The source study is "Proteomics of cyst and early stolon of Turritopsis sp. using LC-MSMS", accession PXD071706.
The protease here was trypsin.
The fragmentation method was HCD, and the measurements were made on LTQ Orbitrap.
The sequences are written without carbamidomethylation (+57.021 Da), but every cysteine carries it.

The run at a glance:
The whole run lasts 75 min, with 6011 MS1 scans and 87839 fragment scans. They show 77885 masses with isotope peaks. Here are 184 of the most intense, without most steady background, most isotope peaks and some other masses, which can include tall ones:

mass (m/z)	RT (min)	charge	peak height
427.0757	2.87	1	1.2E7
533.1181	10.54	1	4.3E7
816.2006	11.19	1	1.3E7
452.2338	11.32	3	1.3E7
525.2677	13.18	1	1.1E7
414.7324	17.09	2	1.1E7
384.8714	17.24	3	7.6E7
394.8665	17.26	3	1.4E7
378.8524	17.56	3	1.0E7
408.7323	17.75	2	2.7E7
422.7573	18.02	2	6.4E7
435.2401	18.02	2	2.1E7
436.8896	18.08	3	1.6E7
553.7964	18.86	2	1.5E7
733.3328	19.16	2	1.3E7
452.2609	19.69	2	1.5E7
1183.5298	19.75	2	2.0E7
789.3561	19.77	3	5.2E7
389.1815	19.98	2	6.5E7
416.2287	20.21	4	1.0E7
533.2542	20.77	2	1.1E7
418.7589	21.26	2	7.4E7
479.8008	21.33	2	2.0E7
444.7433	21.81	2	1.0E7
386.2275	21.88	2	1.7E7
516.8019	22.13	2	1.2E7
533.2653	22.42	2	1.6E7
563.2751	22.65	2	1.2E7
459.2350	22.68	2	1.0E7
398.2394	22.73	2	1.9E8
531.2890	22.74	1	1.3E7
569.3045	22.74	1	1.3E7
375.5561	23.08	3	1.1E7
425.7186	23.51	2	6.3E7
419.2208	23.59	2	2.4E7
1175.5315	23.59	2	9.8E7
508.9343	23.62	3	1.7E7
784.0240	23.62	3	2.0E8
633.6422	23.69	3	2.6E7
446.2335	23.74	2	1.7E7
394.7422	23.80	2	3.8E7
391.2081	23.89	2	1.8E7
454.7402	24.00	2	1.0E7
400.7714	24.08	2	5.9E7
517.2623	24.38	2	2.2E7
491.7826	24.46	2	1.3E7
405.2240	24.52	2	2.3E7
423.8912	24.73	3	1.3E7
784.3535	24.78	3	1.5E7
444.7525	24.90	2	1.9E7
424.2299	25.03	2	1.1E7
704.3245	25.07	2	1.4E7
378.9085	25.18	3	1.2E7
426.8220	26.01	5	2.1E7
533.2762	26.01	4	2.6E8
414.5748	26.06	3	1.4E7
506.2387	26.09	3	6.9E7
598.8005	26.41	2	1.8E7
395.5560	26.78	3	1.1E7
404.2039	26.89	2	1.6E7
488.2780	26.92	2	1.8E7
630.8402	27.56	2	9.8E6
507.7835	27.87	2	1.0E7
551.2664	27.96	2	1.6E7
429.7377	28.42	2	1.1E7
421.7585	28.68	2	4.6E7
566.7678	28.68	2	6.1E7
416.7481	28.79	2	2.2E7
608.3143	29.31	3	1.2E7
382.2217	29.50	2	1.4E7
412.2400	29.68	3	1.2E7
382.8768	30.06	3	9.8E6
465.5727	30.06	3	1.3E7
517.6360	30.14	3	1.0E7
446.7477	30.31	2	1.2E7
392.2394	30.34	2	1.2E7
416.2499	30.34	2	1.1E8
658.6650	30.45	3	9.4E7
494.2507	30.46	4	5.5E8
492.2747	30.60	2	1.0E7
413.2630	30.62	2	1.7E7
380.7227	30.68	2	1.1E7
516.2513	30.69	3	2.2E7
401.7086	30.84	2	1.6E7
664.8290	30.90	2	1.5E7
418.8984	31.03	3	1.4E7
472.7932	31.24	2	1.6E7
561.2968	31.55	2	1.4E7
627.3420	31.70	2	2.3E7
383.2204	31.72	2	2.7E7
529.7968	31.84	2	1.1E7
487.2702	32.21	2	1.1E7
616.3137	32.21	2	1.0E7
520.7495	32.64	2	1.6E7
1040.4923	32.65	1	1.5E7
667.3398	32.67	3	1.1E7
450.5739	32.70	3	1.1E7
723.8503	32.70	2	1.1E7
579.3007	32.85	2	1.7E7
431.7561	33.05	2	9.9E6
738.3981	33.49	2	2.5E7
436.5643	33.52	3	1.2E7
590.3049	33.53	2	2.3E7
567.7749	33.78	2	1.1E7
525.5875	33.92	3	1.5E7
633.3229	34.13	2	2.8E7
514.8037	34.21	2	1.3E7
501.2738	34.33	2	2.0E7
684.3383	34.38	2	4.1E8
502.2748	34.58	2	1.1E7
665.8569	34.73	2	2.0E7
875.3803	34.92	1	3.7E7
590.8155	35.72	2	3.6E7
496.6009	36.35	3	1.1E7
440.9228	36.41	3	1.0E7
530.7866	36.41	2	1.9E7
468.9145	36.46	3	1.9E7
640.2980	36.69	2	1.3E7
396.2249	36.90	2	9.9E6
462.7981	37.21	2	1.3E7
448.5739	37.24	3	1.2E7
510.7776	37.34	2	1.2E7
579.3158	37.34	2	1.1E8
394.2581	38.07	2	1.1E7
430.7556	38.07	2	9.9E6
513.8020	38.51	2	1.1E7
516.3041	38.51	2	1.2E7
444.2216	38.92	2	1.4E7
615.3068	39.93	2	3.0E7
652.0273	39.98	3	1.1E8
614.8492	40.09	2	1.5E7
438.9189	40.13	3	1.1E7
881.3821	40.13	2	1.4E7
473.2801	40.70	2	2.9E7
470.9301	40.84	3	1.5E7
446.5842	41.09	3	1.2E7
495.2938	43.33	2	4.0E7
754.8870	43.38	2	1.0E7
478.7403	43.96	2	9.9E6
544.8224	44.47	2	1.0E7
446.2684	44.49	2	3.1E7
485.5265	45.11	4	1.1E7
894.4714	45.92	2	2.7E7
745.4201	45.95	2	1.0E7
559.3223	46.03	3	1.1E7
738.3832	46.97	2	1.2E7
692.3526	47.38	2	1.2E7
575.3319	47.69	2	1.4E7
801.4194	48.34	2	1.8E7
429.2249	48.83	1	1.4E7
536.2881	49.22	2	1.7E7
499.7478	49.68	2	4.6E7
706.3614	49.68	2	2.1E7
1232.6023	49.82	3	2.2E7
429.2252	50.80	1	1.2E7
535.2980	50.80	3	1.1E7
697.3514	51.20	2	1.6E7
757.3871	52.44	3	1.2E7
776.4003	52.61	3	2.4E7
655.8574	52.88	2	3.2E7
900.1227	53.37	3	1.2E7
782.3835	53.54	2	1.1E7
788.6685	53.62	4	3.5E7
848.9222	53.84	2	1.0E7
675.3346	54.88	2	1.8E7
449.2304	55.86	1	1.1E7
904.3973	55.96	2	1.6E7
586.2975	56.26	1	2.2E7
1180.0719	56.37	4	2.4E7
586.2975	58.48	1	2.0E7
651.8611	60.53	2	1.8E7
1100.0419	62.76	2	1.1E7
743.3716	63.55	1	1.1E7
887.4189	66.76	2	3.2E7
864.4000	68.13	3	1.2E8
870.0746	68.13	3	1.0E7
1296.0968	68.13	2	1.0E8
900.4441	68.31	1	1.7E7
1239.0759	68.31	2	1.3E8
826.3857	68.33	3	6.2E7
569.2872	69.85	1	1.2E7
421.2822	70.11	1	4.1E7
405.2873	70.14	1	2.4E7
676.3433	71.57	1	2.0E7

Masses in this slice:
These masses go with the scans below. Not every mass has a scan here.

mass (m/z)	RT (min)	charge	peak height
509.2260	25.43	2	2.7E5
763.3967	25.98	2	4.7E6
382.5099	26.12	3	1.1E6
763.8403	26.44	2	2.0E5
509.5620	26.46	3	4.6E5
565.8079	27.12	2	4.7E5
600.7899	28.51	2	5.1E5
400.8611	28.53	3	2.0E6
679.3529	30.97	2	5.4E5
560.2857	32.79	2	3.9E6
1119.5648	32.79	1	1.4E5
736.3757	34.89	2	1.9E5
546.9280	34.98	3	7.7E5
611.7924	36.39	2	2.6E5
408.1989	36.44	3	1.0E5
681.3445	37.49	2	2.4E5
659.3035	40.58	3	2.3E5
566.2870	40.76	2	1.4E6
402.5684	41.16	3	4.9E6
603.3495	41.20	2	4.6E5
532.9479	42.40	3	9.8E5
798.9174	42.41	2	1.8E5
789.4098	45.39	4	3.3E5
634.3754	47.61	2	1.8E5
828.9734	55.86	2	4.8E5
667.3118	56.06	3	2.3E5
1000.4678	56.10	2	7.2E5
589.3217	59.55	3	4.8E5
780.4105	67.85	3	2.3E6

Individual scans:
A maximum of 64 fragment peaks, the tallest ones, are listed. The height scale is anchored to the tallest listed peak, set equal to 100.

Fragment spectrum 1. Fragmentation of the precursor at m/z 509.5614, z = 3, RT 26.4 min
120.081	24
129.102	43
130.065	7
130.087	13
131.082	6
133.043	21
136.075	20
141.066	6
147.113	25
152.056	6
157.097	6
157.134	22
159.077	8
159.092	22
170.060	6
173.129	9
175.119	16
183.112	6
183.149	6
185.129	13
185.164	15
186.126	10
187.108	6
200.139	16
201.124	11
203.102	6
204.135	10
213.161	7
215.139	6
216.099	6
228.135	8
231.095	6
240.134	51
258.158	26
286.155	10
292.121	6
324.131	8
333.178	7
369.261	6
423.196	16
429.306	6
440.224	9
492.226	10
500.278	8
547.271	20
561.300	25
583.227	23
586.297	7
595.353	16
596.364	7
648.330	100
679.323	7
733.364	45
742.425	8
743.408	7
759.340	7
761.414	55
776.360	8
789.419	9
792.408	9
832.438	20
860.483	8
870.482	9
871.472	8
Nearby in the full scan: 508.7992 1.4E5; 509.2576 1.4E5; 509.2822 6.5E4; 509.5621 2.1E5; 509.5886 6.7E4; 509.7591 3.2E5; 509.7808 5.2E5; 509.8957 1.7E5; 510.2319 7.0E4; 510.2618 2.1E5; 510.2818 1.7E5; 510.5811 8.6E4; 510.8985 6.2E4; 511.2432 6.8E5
Fragment annotation:
- 129.102: y_1-H2O
- 130.087: y_1-NH3
- 133.043: Imm-C(cam)
- 147.113: y_1
- 159.092: Imm-W
- 186.126: y_2-H2O
- 187.108: y_2-NH3
- 204.135: y_2
- 292.121: b_5++
- 324.131: b_3
- 333.178: y_3
- 423.196: b_4
- 583.227: b_5
- 759.340: y_6-NH3
- 776.360: y_6
Best candidate: HGEVCPAQWEEGK
Reliability: very high

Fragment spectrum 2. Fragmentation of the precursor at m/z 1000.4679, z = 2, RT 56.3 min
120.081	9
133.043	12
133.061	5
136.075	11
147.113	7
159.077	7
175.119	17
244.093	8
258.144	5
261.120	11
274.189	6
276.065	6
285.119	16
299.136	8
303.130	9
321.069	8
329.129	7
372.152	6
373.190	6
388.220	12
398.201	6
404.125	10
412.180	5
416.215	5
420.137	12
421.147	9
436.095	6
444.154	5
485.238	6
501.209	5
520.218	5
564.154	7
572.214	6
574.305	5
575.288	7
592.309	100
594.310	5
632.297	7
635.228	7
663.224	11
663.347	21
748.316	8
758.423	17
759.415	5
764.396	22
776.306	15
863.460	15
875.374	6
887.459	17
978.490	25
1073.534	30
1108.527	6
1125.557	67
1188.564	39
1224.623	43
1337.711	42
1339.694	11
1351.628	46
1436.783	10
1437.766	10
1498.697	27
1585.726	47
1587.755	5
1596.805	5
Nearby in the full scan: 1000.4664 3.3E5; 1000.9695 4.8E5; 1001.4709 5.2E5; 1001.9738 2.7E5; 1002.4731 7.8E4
Fragment annotation:
- 120.081: Imm-F
- 133.043: Imm-C(cam)
- 147.113: y_1
- 244.093: b_3
- 276.065: internal DC
- 299.136: internal PNS
- 321.069: internal CC
- 373.190: internal CVL
- 404.125: b_4
- 420.137: internal CCV
- 436.095: internal DCC
- 564.154: b_5
- 574.305: y_5-H2O
- 575.288: y_5-NH3
- 592.309: y_5
- 635.228: a_6
- 663.224: b_6
- 663.347: y_6
- 748.316: a_7
- 764.396: y_7
- 776.306: b_7
- 863.460: y_8
- 875.374: b_8
- 978.490: y_9
- 1108.527: y_10-NH3
- 1125.557: y_10
- 1224.623: y_11
- 1337.711: y_12
- 1436.783: y_13
- 1596.805: y_14
Best candidate: GADCCVLVFDVTAPNSFK
Reliability: very high

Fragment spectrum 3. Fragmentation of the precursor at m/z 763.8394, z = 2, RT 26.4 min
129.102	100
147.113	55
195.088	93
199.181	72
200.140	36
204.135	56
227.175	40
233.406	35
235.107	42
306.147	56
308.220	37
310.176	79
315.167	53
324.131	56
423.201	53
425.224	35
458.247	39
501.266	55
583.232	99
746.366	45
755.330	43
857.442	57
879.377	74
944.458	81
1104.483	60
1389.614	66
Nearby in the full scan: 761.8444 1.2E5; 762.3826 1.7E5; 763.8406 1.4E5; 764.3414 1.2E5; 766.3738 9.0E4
Same neutral mass as scan 1, in a different charge state and at about the same time. Shared peaks include scan 1's b_3, b_4, b_5, y_1 and y_2.
Fragment annotation:
- 129.102: y_1-H2O
- 147.113: y_1
- 195.088: b_2
- 204.135: y_2
- 315.167: y_3-H2O
- 324.131: b_3
- 423.201: b_4
- 583.232: b_5
- 755.330: precursor-NH3++
- 879.377: b_8
- 944.458: y_8
- 1104.483: y_9
- 1389.614: y_12
Best candidate: HGEVCPAQWEEGK
Reliability: very high

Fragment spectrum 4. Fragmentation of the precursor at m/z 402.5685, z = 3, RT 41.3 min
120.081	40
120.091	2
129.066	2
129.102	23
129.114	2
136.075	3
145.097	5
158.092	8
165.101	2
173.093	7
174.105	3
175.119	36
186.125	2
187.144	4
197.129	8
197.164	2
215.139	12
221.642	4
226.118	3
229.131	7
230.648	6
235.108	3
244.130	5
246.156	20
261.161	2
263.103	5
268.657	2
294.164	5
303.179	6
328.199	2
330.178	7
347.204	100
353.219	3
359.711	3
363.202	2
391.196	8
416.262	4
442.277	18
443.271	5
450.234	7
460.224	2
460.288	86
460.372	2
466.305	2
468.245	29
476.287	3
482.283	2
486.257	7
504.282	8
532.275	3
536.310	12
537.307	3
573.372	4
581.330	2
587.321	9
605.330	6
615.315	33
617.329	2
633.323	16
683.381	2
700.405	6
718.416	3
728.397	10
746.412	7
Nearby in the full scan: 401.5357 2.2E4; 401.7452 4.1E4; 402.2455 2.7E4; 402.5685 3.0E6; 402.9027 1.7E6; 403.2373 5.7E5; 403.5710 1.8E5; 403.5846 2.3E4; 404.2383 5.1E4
Fragment annotation:
- 120.081: Imm-F
- 129.114: Imm-R
- 145.097: internal TA-CO
- 158.092: y_1-NH3
- 165.101: y_3-H2O++
- 173.093: internal TA
- 174.105: y_3++
- 175.119: y_1
- 215.139: a_2
- 221.642: y_4-H2O++
- 229.131: y_2-NH3
- 230.648: y_4++
- 235.108: internal DF-CO
- 244.130: internal KD
- 246.156: y_2
- 261.161: internal FL
- 263.103: internal DF
- 330.178: y_3-NH3
- 347.204: y_3
- 353.219: b_3-H2O
- 391.196: internal KDF
- 442.277: y_4-H2O
- 460.288: y_4
- 468.245: b_4-H2O
- 482.283: y_8++
- 486.257: b_4
- 504.282: internal IKDF
- 573.372: y_5
- 605.330: a_5
- 615.315: b_5-H2O
- 633.323: b_5
- 718.416: a_6
- 728.397: b_6-H2O
- 746.412: b_6
Best candidate: EIKDFLLTAR
Reliability: very high

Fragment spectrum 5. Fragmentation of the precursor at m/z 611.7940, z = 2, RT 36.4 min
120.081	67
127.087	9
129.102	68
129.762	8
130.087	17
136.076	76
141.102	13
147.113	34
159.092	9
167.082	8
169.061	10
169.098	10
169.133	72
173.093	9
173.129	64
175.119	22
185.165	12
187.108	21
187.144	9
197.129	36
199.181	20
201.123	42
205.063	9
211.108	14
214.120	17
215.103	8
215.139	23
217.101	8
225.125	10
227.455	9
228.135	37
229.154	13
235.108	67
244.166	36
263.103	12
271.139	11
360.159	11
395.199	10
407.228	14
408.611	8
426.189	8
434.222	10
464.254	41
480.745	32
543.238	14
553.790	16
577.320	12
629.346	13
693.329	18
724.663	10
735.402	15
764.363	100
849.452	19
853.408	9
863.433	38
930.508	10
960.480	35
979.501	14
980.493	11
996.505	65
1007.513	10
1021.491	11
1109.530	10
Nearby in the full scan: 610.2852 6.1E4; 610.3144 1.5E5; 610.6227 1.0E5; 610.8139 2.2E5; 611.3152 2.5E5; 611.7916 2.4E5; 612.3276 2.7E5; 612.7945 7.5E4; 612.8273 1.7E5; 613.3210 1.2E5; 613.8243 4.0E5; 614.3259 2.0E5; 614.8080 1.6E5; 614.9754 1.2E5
Fragment annotation:
- 120.081: Imm-F
- 129.102: y_1-H2O
- 130.087: y_1-NH3
- 147.113: y_1
- 235.108: a_2
- 263.103: b_2
- 360.159: b_3
- 434.222: y_4
- 480.745: y_9++
- 693.329: y_6
- 764.363: y_7
- 863.433: y_8
- 960.480: y_9
Best candidate: DFPVAMQASEK
Reliability: very high

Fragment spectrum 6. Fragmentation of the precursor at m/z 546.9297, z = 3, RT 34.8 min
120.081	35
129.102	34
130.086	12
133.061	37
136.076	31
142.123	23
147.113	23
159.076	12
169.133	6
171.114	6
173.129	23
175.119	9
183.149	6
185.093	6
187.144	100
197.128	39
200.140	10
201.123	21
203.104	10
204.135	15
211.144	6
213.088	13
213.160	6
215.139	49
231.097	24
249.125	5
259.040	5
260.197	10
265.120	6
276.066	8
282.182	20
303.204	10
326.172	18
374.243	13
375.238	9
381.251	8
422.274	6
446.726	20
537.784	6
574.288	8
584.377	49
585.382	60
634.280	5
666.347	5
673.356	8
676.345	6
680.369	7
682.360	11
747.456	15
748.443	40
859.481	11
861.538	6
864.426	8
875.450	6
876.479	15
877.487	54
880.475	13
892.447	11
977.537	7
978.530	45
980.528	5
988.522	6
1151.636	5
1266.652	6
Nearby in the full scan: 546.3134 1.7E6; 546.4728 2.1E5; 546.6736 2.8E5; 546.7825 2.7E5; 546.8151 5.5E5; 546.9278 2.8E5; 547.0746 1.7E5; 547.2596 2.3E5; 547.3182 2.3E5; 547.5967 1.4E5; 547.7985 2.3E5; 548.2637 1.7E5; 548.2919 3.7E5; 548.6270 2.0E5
Fragment annotation:
- 120.081: Imm-F
- 129.102: y_1-H2O
- 130.086: y_1-NH3
- 147.113: y_1
- 276.066: b_2
- 422.274: y_3
- 673.356: y_12-H2O++
- 680.369: y_5
- 682.360: y_12++
- 880.475: y_7
- 1151.636: y_10
- 1266.652: y_11
Best candidate: DCPDGTLTVEEFKK
Reliability: high

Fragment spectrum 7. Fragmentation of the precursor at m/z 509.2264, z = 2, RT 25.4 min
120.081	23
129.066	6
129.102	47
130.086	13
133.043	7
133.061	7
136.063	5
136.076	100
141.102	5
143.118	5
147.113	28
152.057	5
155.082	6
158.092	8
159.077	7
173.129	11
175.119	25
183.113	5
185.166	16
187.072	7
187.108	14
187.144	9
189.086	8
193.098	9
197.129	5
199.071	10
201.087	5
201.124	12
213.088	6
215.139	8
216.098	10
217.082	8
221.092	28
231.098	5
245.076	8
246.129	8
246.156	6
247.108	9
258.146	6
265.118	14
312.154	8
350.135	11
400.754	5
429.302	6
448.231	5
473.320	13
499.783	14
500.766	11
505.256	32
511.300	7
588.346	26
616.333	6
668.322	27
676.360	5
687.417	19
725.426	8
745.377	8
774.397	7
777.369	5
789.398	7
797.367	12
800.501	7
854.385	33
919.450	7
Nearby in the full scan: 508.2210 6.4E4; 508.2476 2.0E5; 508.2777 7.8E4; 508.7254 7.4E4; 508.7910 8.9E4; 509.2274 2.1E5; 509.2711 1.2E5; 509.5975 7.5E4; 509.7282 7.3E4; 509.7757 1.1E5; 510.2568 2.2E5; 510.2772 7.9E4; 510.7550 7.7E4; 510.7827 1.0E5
Fragment annotation:
- 136.076: Imm-Y
- 158.092: y_1-NH3
- 175.119: y_1
- 193.098: a_2
- 221.092: b_2
- 246.156: y_2
- 350.135: b_3
- 448.231: y_4
- 505.256: y_5
- 668.322: y_6
- 797.367: y_7
- 854.385: y_8
Best candidate: YGEYGMAAR
Reliability: very high

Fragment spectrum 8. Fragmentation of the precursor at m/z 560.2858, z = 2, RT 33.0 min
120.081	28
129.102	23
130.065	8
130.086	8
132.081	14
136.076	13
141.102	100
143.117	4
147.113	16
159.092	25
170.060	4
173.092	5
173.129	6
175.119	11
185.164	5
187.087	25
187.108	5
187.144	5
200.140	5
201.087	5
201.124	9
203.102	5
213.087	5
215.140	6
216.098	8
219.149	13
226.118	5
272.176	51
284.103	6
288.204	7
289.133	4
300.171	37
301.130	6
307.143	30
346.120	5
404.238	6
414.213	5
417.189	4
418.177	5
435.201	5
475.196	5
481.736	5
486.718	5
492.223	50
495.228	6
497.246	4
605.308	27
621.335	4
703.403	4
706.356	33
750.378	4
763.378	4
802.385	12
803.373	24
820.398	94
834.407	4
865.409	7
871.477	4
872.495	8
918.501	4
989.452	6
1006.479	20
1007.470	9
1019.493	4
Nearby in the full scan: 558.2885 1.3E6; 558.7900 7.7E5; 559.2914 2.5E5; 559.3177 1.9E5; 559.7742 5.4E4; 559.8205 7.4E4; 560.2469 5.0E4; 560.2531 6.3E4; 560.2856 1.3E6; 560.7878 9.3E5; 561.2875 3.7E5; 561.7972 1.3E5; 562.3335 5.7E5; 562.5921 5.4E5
Fragment annotation:
- 129.102: y_1-H2O
- 130.086: y_1-NH3
- 147.113: y_1
- 159.092: Imm-W
- 187.144: internal TL-CO
- 215.140: internal TL
- 216.098: internal NT
- 272.176: a_2
- 289.133: y_2-H2O
- 300.171: b_2
- 301.130: internal WN
- 307.143: y_2
- 346.120: internal GQC
- 414.213: b_3
- 417.189: y_3-H2O
- 418.177: y_3-NH3
- 435.201: y_3
- 475.196: y_4-NH3
- 492.223: y_4
- 495.228: y_8-NH3++
- 497.246: b_4-H2O
- 605.308: y_5
- 706.356: y_6
- 802.385: y_7-H2O
- 803.373: y_7-NH3
- 820.398: y_7
- 989.452: y_8-NH3
- 1006.479: y_8
Best candidate: LWNTLGQCK
Reliability: very high

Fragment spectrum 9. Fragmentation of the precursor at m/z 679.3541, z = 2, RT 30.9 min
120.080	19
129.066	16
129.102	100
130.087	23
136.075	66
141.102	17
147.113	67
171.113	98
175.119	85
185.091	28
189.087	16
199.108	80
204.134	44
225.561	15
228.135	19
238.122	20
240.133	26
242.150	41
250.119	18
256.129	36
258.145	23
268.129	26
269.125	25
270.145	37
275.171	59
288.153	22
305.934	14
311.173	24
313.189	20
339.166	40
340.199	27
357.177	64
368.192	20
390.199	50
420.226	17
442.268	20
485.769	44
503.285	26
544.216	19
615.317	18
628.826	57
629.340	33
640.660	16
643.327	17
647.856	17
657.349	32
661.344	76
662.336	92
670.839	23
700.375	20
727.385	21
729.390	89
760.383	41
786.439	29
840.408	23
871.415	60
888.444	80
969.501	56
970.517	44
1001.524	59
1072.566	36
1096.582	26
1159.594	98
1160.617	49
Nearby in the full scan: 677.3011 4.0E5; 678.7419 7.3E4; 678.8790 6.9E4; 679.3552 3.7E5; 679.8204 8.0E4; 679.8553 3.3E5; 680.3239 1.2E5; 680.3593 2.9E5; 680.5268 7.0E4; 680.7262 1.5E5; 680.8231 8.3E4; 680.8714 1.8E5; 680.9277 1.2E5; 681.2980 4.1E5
Fragment annotation:
- 129.066: internal AG
- 129.102: y_1-H2O
- 130.087: y_1-NH3
- 147.113: y_1
- 171.113: a_2
- 185.091: internal PS
- 199.108: b_2
- 204.134: y_2
- 242.150: internal IQ
- 256.129: internal PSA
- 258.145: a_3
- 268.129: b_3-H2O
- 275.171: y_3
- 313.189: internal AIQ
- 339.166: b_4-H2O
- 357.177: b_4
- 390.199: y_4
- 503.285: y_5
- 628.826: y_12++
- 670.839: precursor-NH3++
- 760.383: y_7
- 871.415: y_8-NH3
- 888.444: y_8
- 1001.524: y_9
- 1072.566: y_10
- 1159.594: y_11
Best candidate: TPSAIQEQLDAGK
Reliability: very high

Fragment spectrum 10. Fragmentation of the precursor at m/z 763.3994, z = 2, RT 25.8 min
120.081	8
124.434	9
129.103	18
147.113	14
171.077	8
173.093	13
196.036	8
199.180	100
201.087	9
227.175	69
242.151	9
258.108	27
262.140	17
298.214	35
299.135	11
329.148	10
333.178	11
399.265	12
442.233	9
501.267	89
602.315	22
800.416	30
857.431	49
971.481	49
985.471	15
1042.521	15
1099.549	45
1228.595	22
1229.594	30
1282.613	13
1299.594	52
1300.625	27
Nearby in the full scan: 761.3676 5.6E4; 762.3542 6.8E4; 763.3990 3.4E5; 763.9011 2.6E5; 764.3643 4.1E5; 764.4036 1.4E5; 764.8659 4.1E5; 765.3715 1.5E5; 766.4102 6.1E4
Fragment annotation: no ion series assigned
Best candidate: no reliable match

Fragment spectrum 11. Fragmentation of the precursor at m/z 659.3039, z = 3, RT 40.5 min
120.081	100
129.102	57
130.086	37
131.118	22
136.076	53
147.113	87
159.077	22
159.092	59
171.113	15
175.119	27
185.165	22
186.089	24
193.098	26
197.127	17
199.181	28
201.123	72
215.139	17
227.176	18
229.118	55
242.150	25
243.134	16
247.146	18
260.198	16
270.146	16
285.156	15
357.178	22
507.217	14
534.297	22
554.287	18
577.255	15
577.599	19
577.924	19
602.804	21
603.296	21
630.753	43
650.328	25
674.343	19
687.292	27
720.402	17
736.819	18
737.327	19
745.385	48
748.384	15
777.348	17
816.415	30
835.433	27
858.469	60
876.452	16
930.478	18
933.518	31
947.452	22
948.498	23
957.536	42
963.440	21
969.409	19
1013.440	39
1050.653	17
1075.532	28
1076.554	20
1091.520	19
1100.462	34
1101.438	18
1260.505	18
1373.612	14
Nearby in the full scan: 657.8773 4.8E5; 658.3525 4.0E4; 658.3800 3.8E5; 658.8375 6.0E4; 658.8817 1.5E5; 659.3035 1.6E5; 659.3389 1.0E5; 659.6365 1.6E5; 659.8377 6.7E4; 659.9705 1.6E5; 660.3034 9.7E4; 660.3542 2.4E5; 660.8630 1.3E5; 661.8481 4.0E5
Fragment annotation:
- 120.081: Imm-F
- 129.102: y_1-H2O
- 130.086: y_1-NH3
- 147.113: y_1
- 159.092: Imm-W
- 201.123: a_2
- 229.118: b_2
- 357.178: b_3
- 507.217: y_8++
- 630.753: y_10++
- 687.292: y_11++
- 736.819: y_12++
- 1013.440: y_8
- 1100.462: y_9
- 1260.505: y_10
Best candidate: VEQFVICSPHDN(deam)ESWK
Reliability: high

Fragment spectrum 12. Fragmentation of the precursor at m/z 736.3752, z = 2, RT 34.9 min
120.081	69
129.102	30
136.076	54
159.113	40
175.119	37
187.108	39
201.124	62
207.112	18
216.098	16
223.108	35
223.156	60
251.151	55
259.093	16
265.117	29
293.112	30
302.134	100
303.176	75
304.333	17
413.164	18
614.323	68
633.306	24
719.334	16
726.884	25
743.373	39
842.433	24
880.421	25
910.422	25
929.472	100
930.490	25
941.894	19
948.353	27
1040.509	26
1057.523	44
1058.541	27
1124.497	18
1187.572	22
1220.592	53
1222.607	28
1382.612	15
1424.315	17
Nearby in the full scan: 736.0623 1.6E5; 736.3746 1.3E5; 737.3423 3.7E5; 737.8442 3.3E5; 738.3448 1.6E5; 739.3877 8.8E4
Fragment annotation:
- 159.113: a_2
- 175.119: y_1
- 187.108: b_2
- 216.098: internal QS
- 302.134: b_3
- 303.176: y_2
- 614.323: y_5
- 743.373: y_6
- 842.433: y_7
- 929.472: y_8
- 1040.509: y_9-NH3
- 1057.523: y_9
Best candidate: SVDIQSVEPVDQR
Reliability: very high

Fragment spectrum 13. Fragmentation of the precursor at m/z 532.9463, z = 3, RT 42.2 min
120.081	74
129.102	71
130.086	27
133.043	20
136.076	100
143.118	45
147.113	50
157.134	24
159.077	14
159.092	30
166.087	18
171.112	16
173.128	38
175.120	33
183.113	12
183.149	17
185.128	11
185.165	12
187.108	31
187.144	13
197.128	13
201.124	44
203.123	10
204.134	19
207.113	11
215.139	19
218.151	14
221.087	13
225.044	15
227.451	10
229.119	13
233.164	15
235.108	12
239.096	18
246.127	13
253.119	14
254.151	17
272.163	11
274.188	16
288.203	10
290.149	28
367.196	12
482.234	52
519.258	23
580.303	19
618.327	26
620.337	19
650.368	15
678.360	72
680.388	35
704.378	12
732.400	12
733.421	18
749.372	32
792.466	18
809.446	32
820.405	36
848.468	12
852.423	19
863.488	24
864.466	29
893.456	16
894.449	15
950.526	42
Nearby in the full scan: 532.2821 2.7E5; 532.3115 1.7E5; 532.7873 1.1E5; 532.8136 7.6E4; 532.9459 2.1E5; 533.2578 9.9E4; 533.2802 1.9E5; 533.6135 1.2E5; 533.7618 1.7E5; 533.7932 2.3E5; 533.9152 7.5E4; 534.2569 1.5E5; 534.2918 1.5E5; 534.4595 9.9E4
Fragment annotation:
- 129.102: y_1-H2O
- 130.086: y_1-NH3
- 147.113: y_1
- 159.092: Imm-W
- 187.108: y_2-NH3
- 204.134: y_2
- 254.151: internal GPV
- 290.149: b_6++
- 482.234: b_5
- 519.258: y_4
- 618.327: y_5
- 650.368: a_7
- 678.360: b_7
- 749.372: y_6
- 820.405: y_7
- 848.468: b_9
Best candidate: HISSGPVVAMVWEGK
Reliability: very high

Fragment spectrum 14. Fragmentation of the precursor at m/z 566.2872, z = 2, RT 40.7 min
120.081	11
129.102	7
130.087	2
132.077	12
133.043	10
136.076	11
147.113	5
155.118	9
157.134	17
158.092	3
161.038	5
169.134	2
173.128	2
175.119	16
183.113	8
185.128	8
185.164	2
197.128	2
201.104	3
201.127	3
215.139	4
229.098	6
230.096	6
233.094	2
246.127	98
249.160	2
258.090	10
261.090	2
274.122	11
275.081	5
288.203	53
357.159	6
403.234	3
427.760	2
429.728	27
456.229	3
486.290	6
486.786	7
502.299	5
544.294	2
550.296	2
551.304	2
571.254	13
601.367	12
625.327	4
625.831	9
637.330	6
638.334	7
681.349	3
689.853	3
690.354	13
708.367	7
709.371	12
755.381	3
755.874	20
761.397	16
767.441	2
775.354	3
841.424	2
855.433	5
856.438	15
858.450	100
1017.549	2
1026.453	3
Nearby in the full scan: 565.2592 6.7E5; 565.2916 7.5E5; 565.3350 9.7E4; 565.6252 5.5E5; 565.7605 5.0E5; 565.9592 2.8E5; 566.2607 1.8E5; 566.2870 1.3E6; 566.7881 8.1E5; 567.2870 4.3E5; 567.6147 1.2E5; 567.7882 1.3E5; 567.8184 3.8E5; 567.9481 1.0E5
Fragment annotation:
- 133.043: a_1
- 158.092: y_1-NH3
- 175.119: y_1
- 230.096: internal PC-CO
- 246.127: a_2
- 258.090: internal PC
- 274.122: b_2
- 288.203: y_2
- 357.159: internal PCV
- 403.234: y_3
- 429.728: y_7++
- 456.229: internal PCVV
- 502.299: y_4
- 571.254: internal PCVVD
- 601.367: y_5
- 761.397: y_6
- 841.424: y_7-NH3
- 858.450: y_7
Best candidate: CLPCVVDIR
Reliability: very high
Probably mixed in: NCFASVFER, charge 2, m/z 565.26; its peaks: b_2 275.081, y_4 550.296, y_5 637.330, y_6 708.367, y_7 855.433

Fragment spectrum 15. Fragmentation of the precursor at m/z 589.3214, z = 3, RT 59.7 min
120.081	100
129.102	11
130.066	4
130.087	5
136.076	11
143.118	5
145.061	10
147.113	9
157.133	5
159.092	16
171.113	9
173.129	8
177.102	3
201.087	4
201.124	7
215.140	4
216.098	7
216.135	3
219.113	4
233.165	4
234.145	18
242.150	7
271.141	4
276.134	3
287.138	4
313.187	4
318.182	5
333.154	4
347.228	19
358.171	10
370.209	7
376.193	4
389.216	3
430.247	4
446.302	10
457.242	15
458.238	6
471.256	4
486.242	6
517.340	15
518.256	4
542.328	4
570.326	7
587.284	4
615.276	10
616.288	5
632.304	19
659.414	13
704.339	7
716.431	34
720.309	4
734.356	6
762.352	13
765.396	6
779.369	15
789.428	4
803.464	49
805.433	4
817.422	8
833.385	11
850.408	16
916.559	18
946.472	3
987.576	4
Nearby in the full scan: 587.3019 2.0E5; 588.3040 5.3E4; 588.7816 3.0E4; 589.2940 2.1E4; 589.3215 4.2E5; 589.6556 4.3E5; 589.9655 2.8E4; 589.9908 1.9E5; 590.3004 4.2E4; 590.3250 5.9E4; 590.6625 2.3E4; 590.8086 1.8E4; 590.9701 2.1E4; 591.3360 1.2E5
Fragment annotation:
- 120.081: Imm-F
- 129.102: y_1-H2O
- 130.087: y_1-NH3
- 143.118: a_2
- 145.061: internal SG
- 147.113: y_1
- 171.113: b_2
- 173.129: internal LS-CO
- 201.087: internal AE
- 201.124: internal LS
- 215.140: y_4-NH3++
- 216.098: internal SGA
- 216.135: y_2-H2O
- 219.113: internal FA
- 234.145: y_2
- 242.150: internal AAV
- 271.141: internal GAAA
- 276.134: internal GFA
- 287.138: internal SGAA
- 313.187: internal AAAV
- 318.182: b_3
- 333.154: internal NFA
- 347.228: y_3
- 389.216: b_4
- 446.302: y_4
- 517.340: y_5
- 518.256: b_5
- 615.276: b_6-NH3
- 632.304: b_6
- 659.414: y_7
- 716.431: y_8
- 762.352: b_7-NH3
- 779.369: b_7
- 789.428: y_16-H2O++
- 803.464: y_9
- 833.385: b_8-NH3
- 850.408: b_8
- 916.559: y_10
- 946.472: b_9-NH3
- 987.576: y_11
Best candidate: LGFAENFALSGAAAVISK
Reliability: very high

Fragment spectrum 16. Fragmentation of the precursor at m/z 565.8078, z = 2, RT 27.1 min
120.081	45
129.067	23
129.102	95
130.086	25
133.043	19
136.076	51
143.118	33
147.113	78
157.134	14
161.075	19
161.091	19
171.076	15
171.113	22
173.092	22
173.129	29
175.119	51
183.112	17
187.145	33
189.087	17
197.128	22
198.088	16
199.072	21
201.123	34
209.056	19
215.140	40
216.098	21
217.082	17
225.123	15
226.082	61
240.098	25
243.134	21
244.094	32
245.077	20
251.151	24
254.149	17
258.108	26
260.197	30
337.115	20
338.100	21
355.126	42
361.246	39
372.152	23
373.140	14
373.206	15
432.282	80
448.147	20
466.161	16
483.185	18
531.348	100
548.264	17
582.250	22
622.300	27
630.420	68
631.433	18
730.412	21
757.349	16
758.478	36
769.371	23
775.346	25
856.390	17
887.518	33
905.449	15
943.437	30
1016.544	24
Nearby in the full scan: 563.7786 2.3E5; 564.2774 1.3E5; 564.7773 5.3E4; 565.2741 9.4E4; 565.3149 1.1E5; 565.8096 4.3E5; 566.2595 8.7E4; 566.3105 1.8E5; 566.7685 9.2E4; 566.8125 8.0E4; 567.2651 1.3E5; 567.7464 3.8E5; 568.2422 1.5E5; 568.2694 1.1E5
Fragment annotation:
- 129.102: y_1-H2O
- 130.086: y_1-NH3
- 147.113: y_1
- 216.098: a_2
- 226.082: b_2-H2O
- 244.094: b_2
- 260.197: y_2
- 355.126: b_3-H2O
- 361.246: y_3
- 372.152: internal NEQ
- 373.140: b_3
- 432.282: y_4
- 483.185: b_4-H2O
- 531.348: y_5
- 582.250: b_5-H2O
- 630.420: y_6
- 758.478: y_7
- 887.518: y_8
Best candidate: ENEQVVATLK
Reliability: very high

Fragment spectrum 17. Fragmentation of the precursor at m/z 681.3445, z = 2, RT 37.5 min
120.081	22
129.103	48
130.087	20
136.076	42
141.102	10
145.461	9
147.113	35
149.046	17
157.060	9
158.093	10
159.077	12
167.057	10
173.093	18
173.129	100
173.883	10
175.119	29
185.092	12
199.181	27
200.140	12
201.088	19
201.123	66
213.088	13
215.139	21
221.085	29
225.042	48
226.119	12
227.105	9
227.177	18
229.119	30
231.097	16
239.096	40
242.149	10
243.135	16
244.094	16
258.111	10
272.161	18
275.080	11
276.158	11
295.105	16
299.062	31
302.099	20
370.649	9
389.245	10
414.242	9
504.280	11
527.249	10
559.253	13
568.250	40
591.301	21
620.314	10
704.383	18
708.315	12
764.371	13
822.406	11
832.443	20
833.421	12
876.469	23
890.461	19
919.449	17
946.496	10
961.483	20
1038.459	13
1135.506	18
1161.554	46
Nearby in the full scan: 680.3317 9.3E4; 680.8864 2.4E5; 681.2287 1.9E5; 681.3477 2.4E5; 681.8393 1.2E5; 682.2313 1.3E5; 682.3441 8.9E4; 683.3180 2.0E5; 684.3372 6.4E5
Fragment annotation:
- 129.103: y_1-H2O
- 130.087: y_1-NH3
- 147.113: y_1
- 173.129: a_2
- 201.123: b_2
- 272.161: b_3
- 276.158: y_2
- 389.245: y_3
- 591.301: y_5
- 704.383: y_6
- 832.443: y_7
- 961.483: y_8
- 1161.554: y_10
Best candidate: SIAEEQISDLEK
Reliability: very high

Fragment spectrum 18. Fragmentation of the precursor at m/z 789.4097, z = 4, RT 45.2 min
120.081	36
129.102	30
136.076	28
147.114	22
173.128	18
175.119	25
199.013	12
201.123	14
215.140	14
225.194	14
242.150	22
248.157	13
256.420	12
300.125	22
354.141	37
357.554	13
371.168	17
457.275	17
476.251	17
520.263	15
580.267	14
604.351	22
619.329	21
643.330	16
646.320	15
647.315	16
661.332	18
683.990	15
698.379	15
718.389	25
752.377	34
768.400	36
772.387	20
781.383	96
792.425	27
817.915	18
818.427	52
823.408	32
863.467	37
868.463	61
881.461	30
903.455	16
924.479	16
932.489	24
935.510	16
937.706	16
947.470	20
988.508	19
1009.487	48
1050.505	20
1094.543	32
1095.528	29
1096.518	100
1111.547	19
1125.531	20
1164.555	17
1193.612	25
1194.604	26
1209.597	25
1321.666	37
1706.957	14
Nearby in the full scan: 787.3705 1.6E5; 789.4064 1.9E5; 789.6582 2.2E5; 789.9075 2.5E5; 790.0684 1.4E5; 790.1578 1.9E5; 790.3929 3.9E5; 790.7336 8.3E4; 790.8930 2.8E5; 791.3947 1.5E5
Fragment annotation:
- 120.081: Imm-F
- 129.102: y_1-H2O
- 147.114: y_1
- 248.157: y_2
- 371.168: internal NQQ
- 457.275: b_4
- 476.251: y_4
- 604.351: b_5
- 646.320: b_12++
- 661.332: y_11++
- 768.400: y_13++
- 792.425: b_7
- 818.427: y_7
- 863.467: b_8
- 868.463: y_15++
- 932.489: y_16++
- 947.470: y_8
- 1009.487: y_27+++
- 1094.543: y_9
- 1193.612: y_10
- 1321.666: y_11
Best candidate: KSQIFSTAADNQQTVTIQVFEGERPMTK
Reliability: high

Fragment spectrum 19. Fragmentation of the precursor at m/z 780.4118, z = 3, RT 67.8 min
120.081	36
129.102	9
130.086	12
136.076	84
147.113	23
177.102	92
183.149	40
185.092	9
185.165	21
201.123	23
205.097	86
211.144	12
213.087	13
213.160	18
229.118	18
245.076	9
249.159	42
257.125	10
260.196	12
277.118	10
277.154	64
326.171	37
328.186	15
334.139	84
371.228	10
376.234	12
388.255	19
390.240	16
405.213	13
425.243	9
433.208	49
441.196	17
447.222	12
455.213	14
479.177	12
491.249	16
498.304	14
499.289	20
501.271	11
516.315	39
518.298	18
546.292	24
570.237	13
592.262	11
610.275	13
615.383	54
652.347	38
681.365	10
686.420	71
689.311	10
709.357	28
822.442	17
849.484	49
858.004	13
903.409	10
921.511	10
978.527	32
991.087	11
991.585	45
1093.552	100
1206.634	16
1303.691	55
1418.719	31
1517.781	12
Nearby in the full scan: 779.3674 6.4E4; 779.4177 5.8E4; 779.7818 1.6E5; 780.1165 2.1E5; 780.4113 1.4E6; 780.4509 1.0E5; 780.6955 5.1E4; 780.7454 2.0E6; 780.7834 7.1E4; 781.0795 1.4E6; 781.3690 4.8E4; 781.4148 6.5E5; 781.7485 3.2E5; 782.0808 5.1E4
Fragment annotation: no ion series assigned
Best candidate: no confident match

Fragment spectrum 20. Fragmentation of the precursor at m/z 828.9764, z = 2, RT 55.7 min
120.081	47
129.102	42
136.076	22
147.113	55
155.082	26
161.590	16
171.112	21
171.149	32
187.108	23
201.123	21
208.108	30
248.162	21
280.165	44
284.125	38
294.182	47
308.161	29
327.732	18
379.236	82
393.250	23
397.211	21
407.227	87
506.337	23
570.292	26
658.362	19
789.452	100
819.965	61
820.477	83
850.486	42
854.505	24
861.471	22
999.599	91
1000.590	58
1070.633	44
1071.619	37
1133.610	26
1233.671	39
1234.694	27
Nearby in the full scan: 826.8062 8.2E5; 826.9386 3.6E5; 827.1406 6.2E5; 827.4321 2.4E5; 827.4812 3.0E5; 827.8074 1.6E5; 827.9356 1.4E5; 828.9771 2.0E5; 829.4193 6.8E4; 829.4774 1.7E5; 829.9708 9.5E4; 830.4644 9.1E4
Fragment annotation:
- 120.081: Imm-F
- 129.102: y_1-H2O
- 136.076: Imm-Y
- 147.113: y_1
- 155.082: internal PG
- 208.108: b_2-H2O
- 284.125: internal PGE
- 294.182: y_2
- 308.161: b_3-NH3
- 379.236: internal APLP
- 393.250: y_3
- 397.211: internal LPGE
- 407.227: b_4-NH3
- 506.337: y_4
- 570.292: b_5-NH3
- 658.362: b_6
- 789.452: y_7
- 819.965: precursor-H2O++
- 850.486: b_8-H2O
- 999.599: y_9
- 1070.633: y_10
- 1133.610: b_11-H2O
- 1233.671: y_11
Best candidate: QPVVYAPLPGEIVFK
Reliability: very high

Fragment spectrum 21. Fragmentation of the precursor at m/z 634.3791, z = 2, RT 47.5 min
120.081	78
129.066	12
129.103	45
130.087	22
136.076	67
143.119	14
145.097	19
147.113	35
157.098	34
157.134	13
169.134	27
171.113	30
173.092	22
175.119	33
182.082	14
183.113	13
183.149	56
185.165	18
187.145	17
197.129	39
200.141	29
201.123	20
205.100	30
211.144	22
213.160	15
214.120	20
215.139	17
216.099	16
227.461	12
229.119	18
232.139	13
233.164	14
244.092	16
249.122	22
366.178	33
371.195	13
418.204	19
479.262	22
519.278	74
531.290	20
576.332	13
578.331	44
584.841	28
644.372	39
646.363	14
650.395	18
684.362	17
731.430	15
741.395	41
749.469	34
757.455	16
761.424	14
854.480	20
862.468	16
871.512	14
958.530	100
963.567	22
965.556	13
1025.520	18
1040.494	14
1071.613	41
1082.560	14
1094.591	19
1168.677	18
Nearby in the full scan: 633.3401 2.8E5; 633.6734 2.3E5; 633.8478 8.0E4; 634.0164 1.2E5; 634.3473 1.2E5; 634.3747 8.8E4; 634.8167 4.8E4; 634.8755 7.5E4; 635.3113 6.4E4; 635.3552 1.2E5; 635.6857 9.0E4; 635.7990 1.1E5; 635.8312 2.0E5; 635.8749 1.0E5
Fragment annotation:
- 169.134: a_2
- 175.119: y_1
- 197.129: b_2
- 232.139: y_2
- 244.092: internal GEG
- 418.204: y_4
- 531.290: y_5
- 576.332: y_11-NH3++
- 584.841: y_11++
- 644.372: y_6
- 757.455: y_7
- 854.480: y_8-NH3
- 1071.613: y_10
- 1168.677: y_11
Best candidate: VPVTNILLGEGR
Reliability: high

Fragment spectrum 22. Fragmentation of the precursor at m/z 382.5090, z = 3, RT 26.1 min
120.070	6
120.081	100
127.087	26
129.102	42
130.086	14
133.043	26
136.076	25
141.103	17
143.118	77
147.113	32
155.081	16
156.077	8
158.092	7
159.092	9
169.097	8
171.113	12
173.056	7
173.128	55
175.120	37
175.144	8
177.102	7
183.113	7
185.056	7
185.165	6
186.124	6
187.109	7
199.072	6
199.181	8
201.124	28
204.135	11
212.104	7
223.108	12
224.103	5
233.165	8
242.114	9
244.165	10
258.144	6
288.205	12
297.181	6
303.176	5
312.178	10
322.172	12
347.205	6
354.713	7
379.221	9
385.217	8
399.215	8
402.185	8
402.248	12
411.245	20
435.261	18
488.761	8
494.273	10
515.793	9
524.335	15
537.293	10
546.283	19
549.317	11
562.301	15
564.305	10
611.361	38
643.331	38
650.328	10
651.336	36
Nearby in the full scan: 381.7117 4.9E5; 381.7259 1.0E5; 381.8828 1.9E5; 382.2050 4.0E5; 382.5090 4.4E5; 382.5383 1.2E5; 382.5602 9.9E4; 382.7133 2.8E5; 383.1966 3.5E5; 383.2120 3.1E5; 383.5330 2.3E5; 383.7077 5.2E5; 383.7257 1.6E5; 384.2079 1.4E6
Fragment annotation:
- 120.081: Imm-F
- 133.043: Imm-C(cam)
- 143.118: a_2
- 158.092: y_1-NH3
- 171.113: b_2
- 175.120: y_1
- 312.178: y_2
- 322.172: y_5++
- 399.215: y_3
- 402.185: y_6++
- 546.283: y_4
- 643.331: y_5
Best candidate: GIGDCPFSHR
Reliability: very high

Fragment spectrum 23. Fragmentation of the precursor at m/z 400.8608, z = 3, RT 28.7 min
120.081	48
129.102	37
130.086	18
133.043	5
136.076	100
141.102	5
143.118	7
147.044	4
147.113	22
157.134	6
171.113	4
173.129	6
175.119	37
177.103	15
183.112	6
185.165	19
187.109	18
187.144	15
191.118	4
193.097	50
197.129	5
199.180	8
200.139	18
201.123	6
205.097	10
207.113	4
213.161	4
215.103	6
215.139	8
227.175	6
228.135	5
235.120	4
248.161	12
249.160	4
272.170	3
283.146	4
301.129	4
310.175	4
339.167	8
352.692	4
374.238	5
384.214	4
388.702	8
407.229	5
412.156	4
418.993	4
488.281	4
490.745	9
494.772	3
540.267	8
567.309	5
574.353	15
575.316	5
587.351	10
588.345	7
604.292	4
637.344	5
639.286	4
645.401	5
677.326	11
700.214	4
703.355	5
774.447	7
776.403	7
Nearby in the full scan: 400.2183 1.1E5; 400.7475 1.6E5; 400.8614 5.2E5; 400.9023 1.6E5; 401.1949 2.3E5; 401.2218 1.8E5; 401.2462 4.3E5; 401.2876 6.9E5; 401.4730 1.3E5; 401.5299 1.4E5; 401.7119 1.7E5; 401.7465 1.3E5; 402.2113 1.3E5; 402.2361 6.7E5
Fragment annotation:
- 120.081: Imm-F
- 129.102: y_1-H2O
- 130.086: y_1-NH3
- 136.076: Imm-Y
- 147.113: y_1
- 177.103: internal GF-CO
- 193.097: a_2
- 205.097: internal GF
- 248.161: y_2
- 301.129: internal HY
- 339.167: y_5++
- 388.702: y_6++
- 490.745: y_8++
- 540.267: y_4
- 677.326: y_5
- 776.403: y_6
Best candidate: GYGFVHYETK
Reliability: very high

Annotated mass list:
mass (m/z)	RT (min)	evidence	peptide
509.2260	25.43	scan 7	YGEYGMAAR
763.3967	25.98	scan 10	unknown
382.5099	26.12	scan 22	GIGDCPFSHR
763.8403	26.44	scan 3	HGEVCPAQWEEGK
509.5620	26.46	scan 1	HGEVCPAQWEEGK
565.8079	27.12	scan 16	ENEQVVATLK
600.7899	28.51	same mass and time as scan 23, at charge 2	GYGFVHYETK
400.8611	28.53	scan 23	GYGFVHYETK
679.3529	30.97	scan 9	TPSAIQEQLDAGK
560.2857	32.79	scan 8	LWNTLGQCK
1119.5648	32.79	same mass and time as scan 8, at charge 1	LWNTLGQCK
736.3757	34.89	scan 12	SVDIQSVEPVDQR
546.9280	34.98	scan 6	DCPDGTLTVEEFKK
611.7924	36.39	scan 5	DFPVAMQASEK
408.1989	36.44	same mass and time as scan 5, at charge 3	DFPVAMQASEK
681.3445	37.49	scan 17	SIAEEQISDLEK
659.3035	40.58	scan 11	VEQFVICSPHDN(deam)ESWK
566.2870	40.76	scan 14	CLPCVVDIR
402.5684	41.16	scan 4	EIKDFLLTAR
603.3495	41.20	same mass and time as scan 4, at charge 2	EIKDFLLTAR
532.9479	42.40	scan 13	HISSGPVVAMVWEGK
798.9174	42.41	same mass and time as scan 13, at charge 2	HISSGPVVAMVWEGK
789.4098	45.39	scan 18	KSQIFSTAADNQQTVTIQVFEGERPMTK
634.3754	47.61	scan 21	VPVTNILLGEGR
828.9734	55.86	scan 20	QPVVYAPLPGEIVFK
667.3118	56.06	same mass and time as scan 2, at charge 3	GADCCVLVFDVTAPNSFK
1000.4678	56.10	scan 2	GADCCVLVFDVTAPNSFK
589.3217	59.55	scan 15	LGFAENFALSGAAAVISK
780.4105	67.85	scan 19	unknown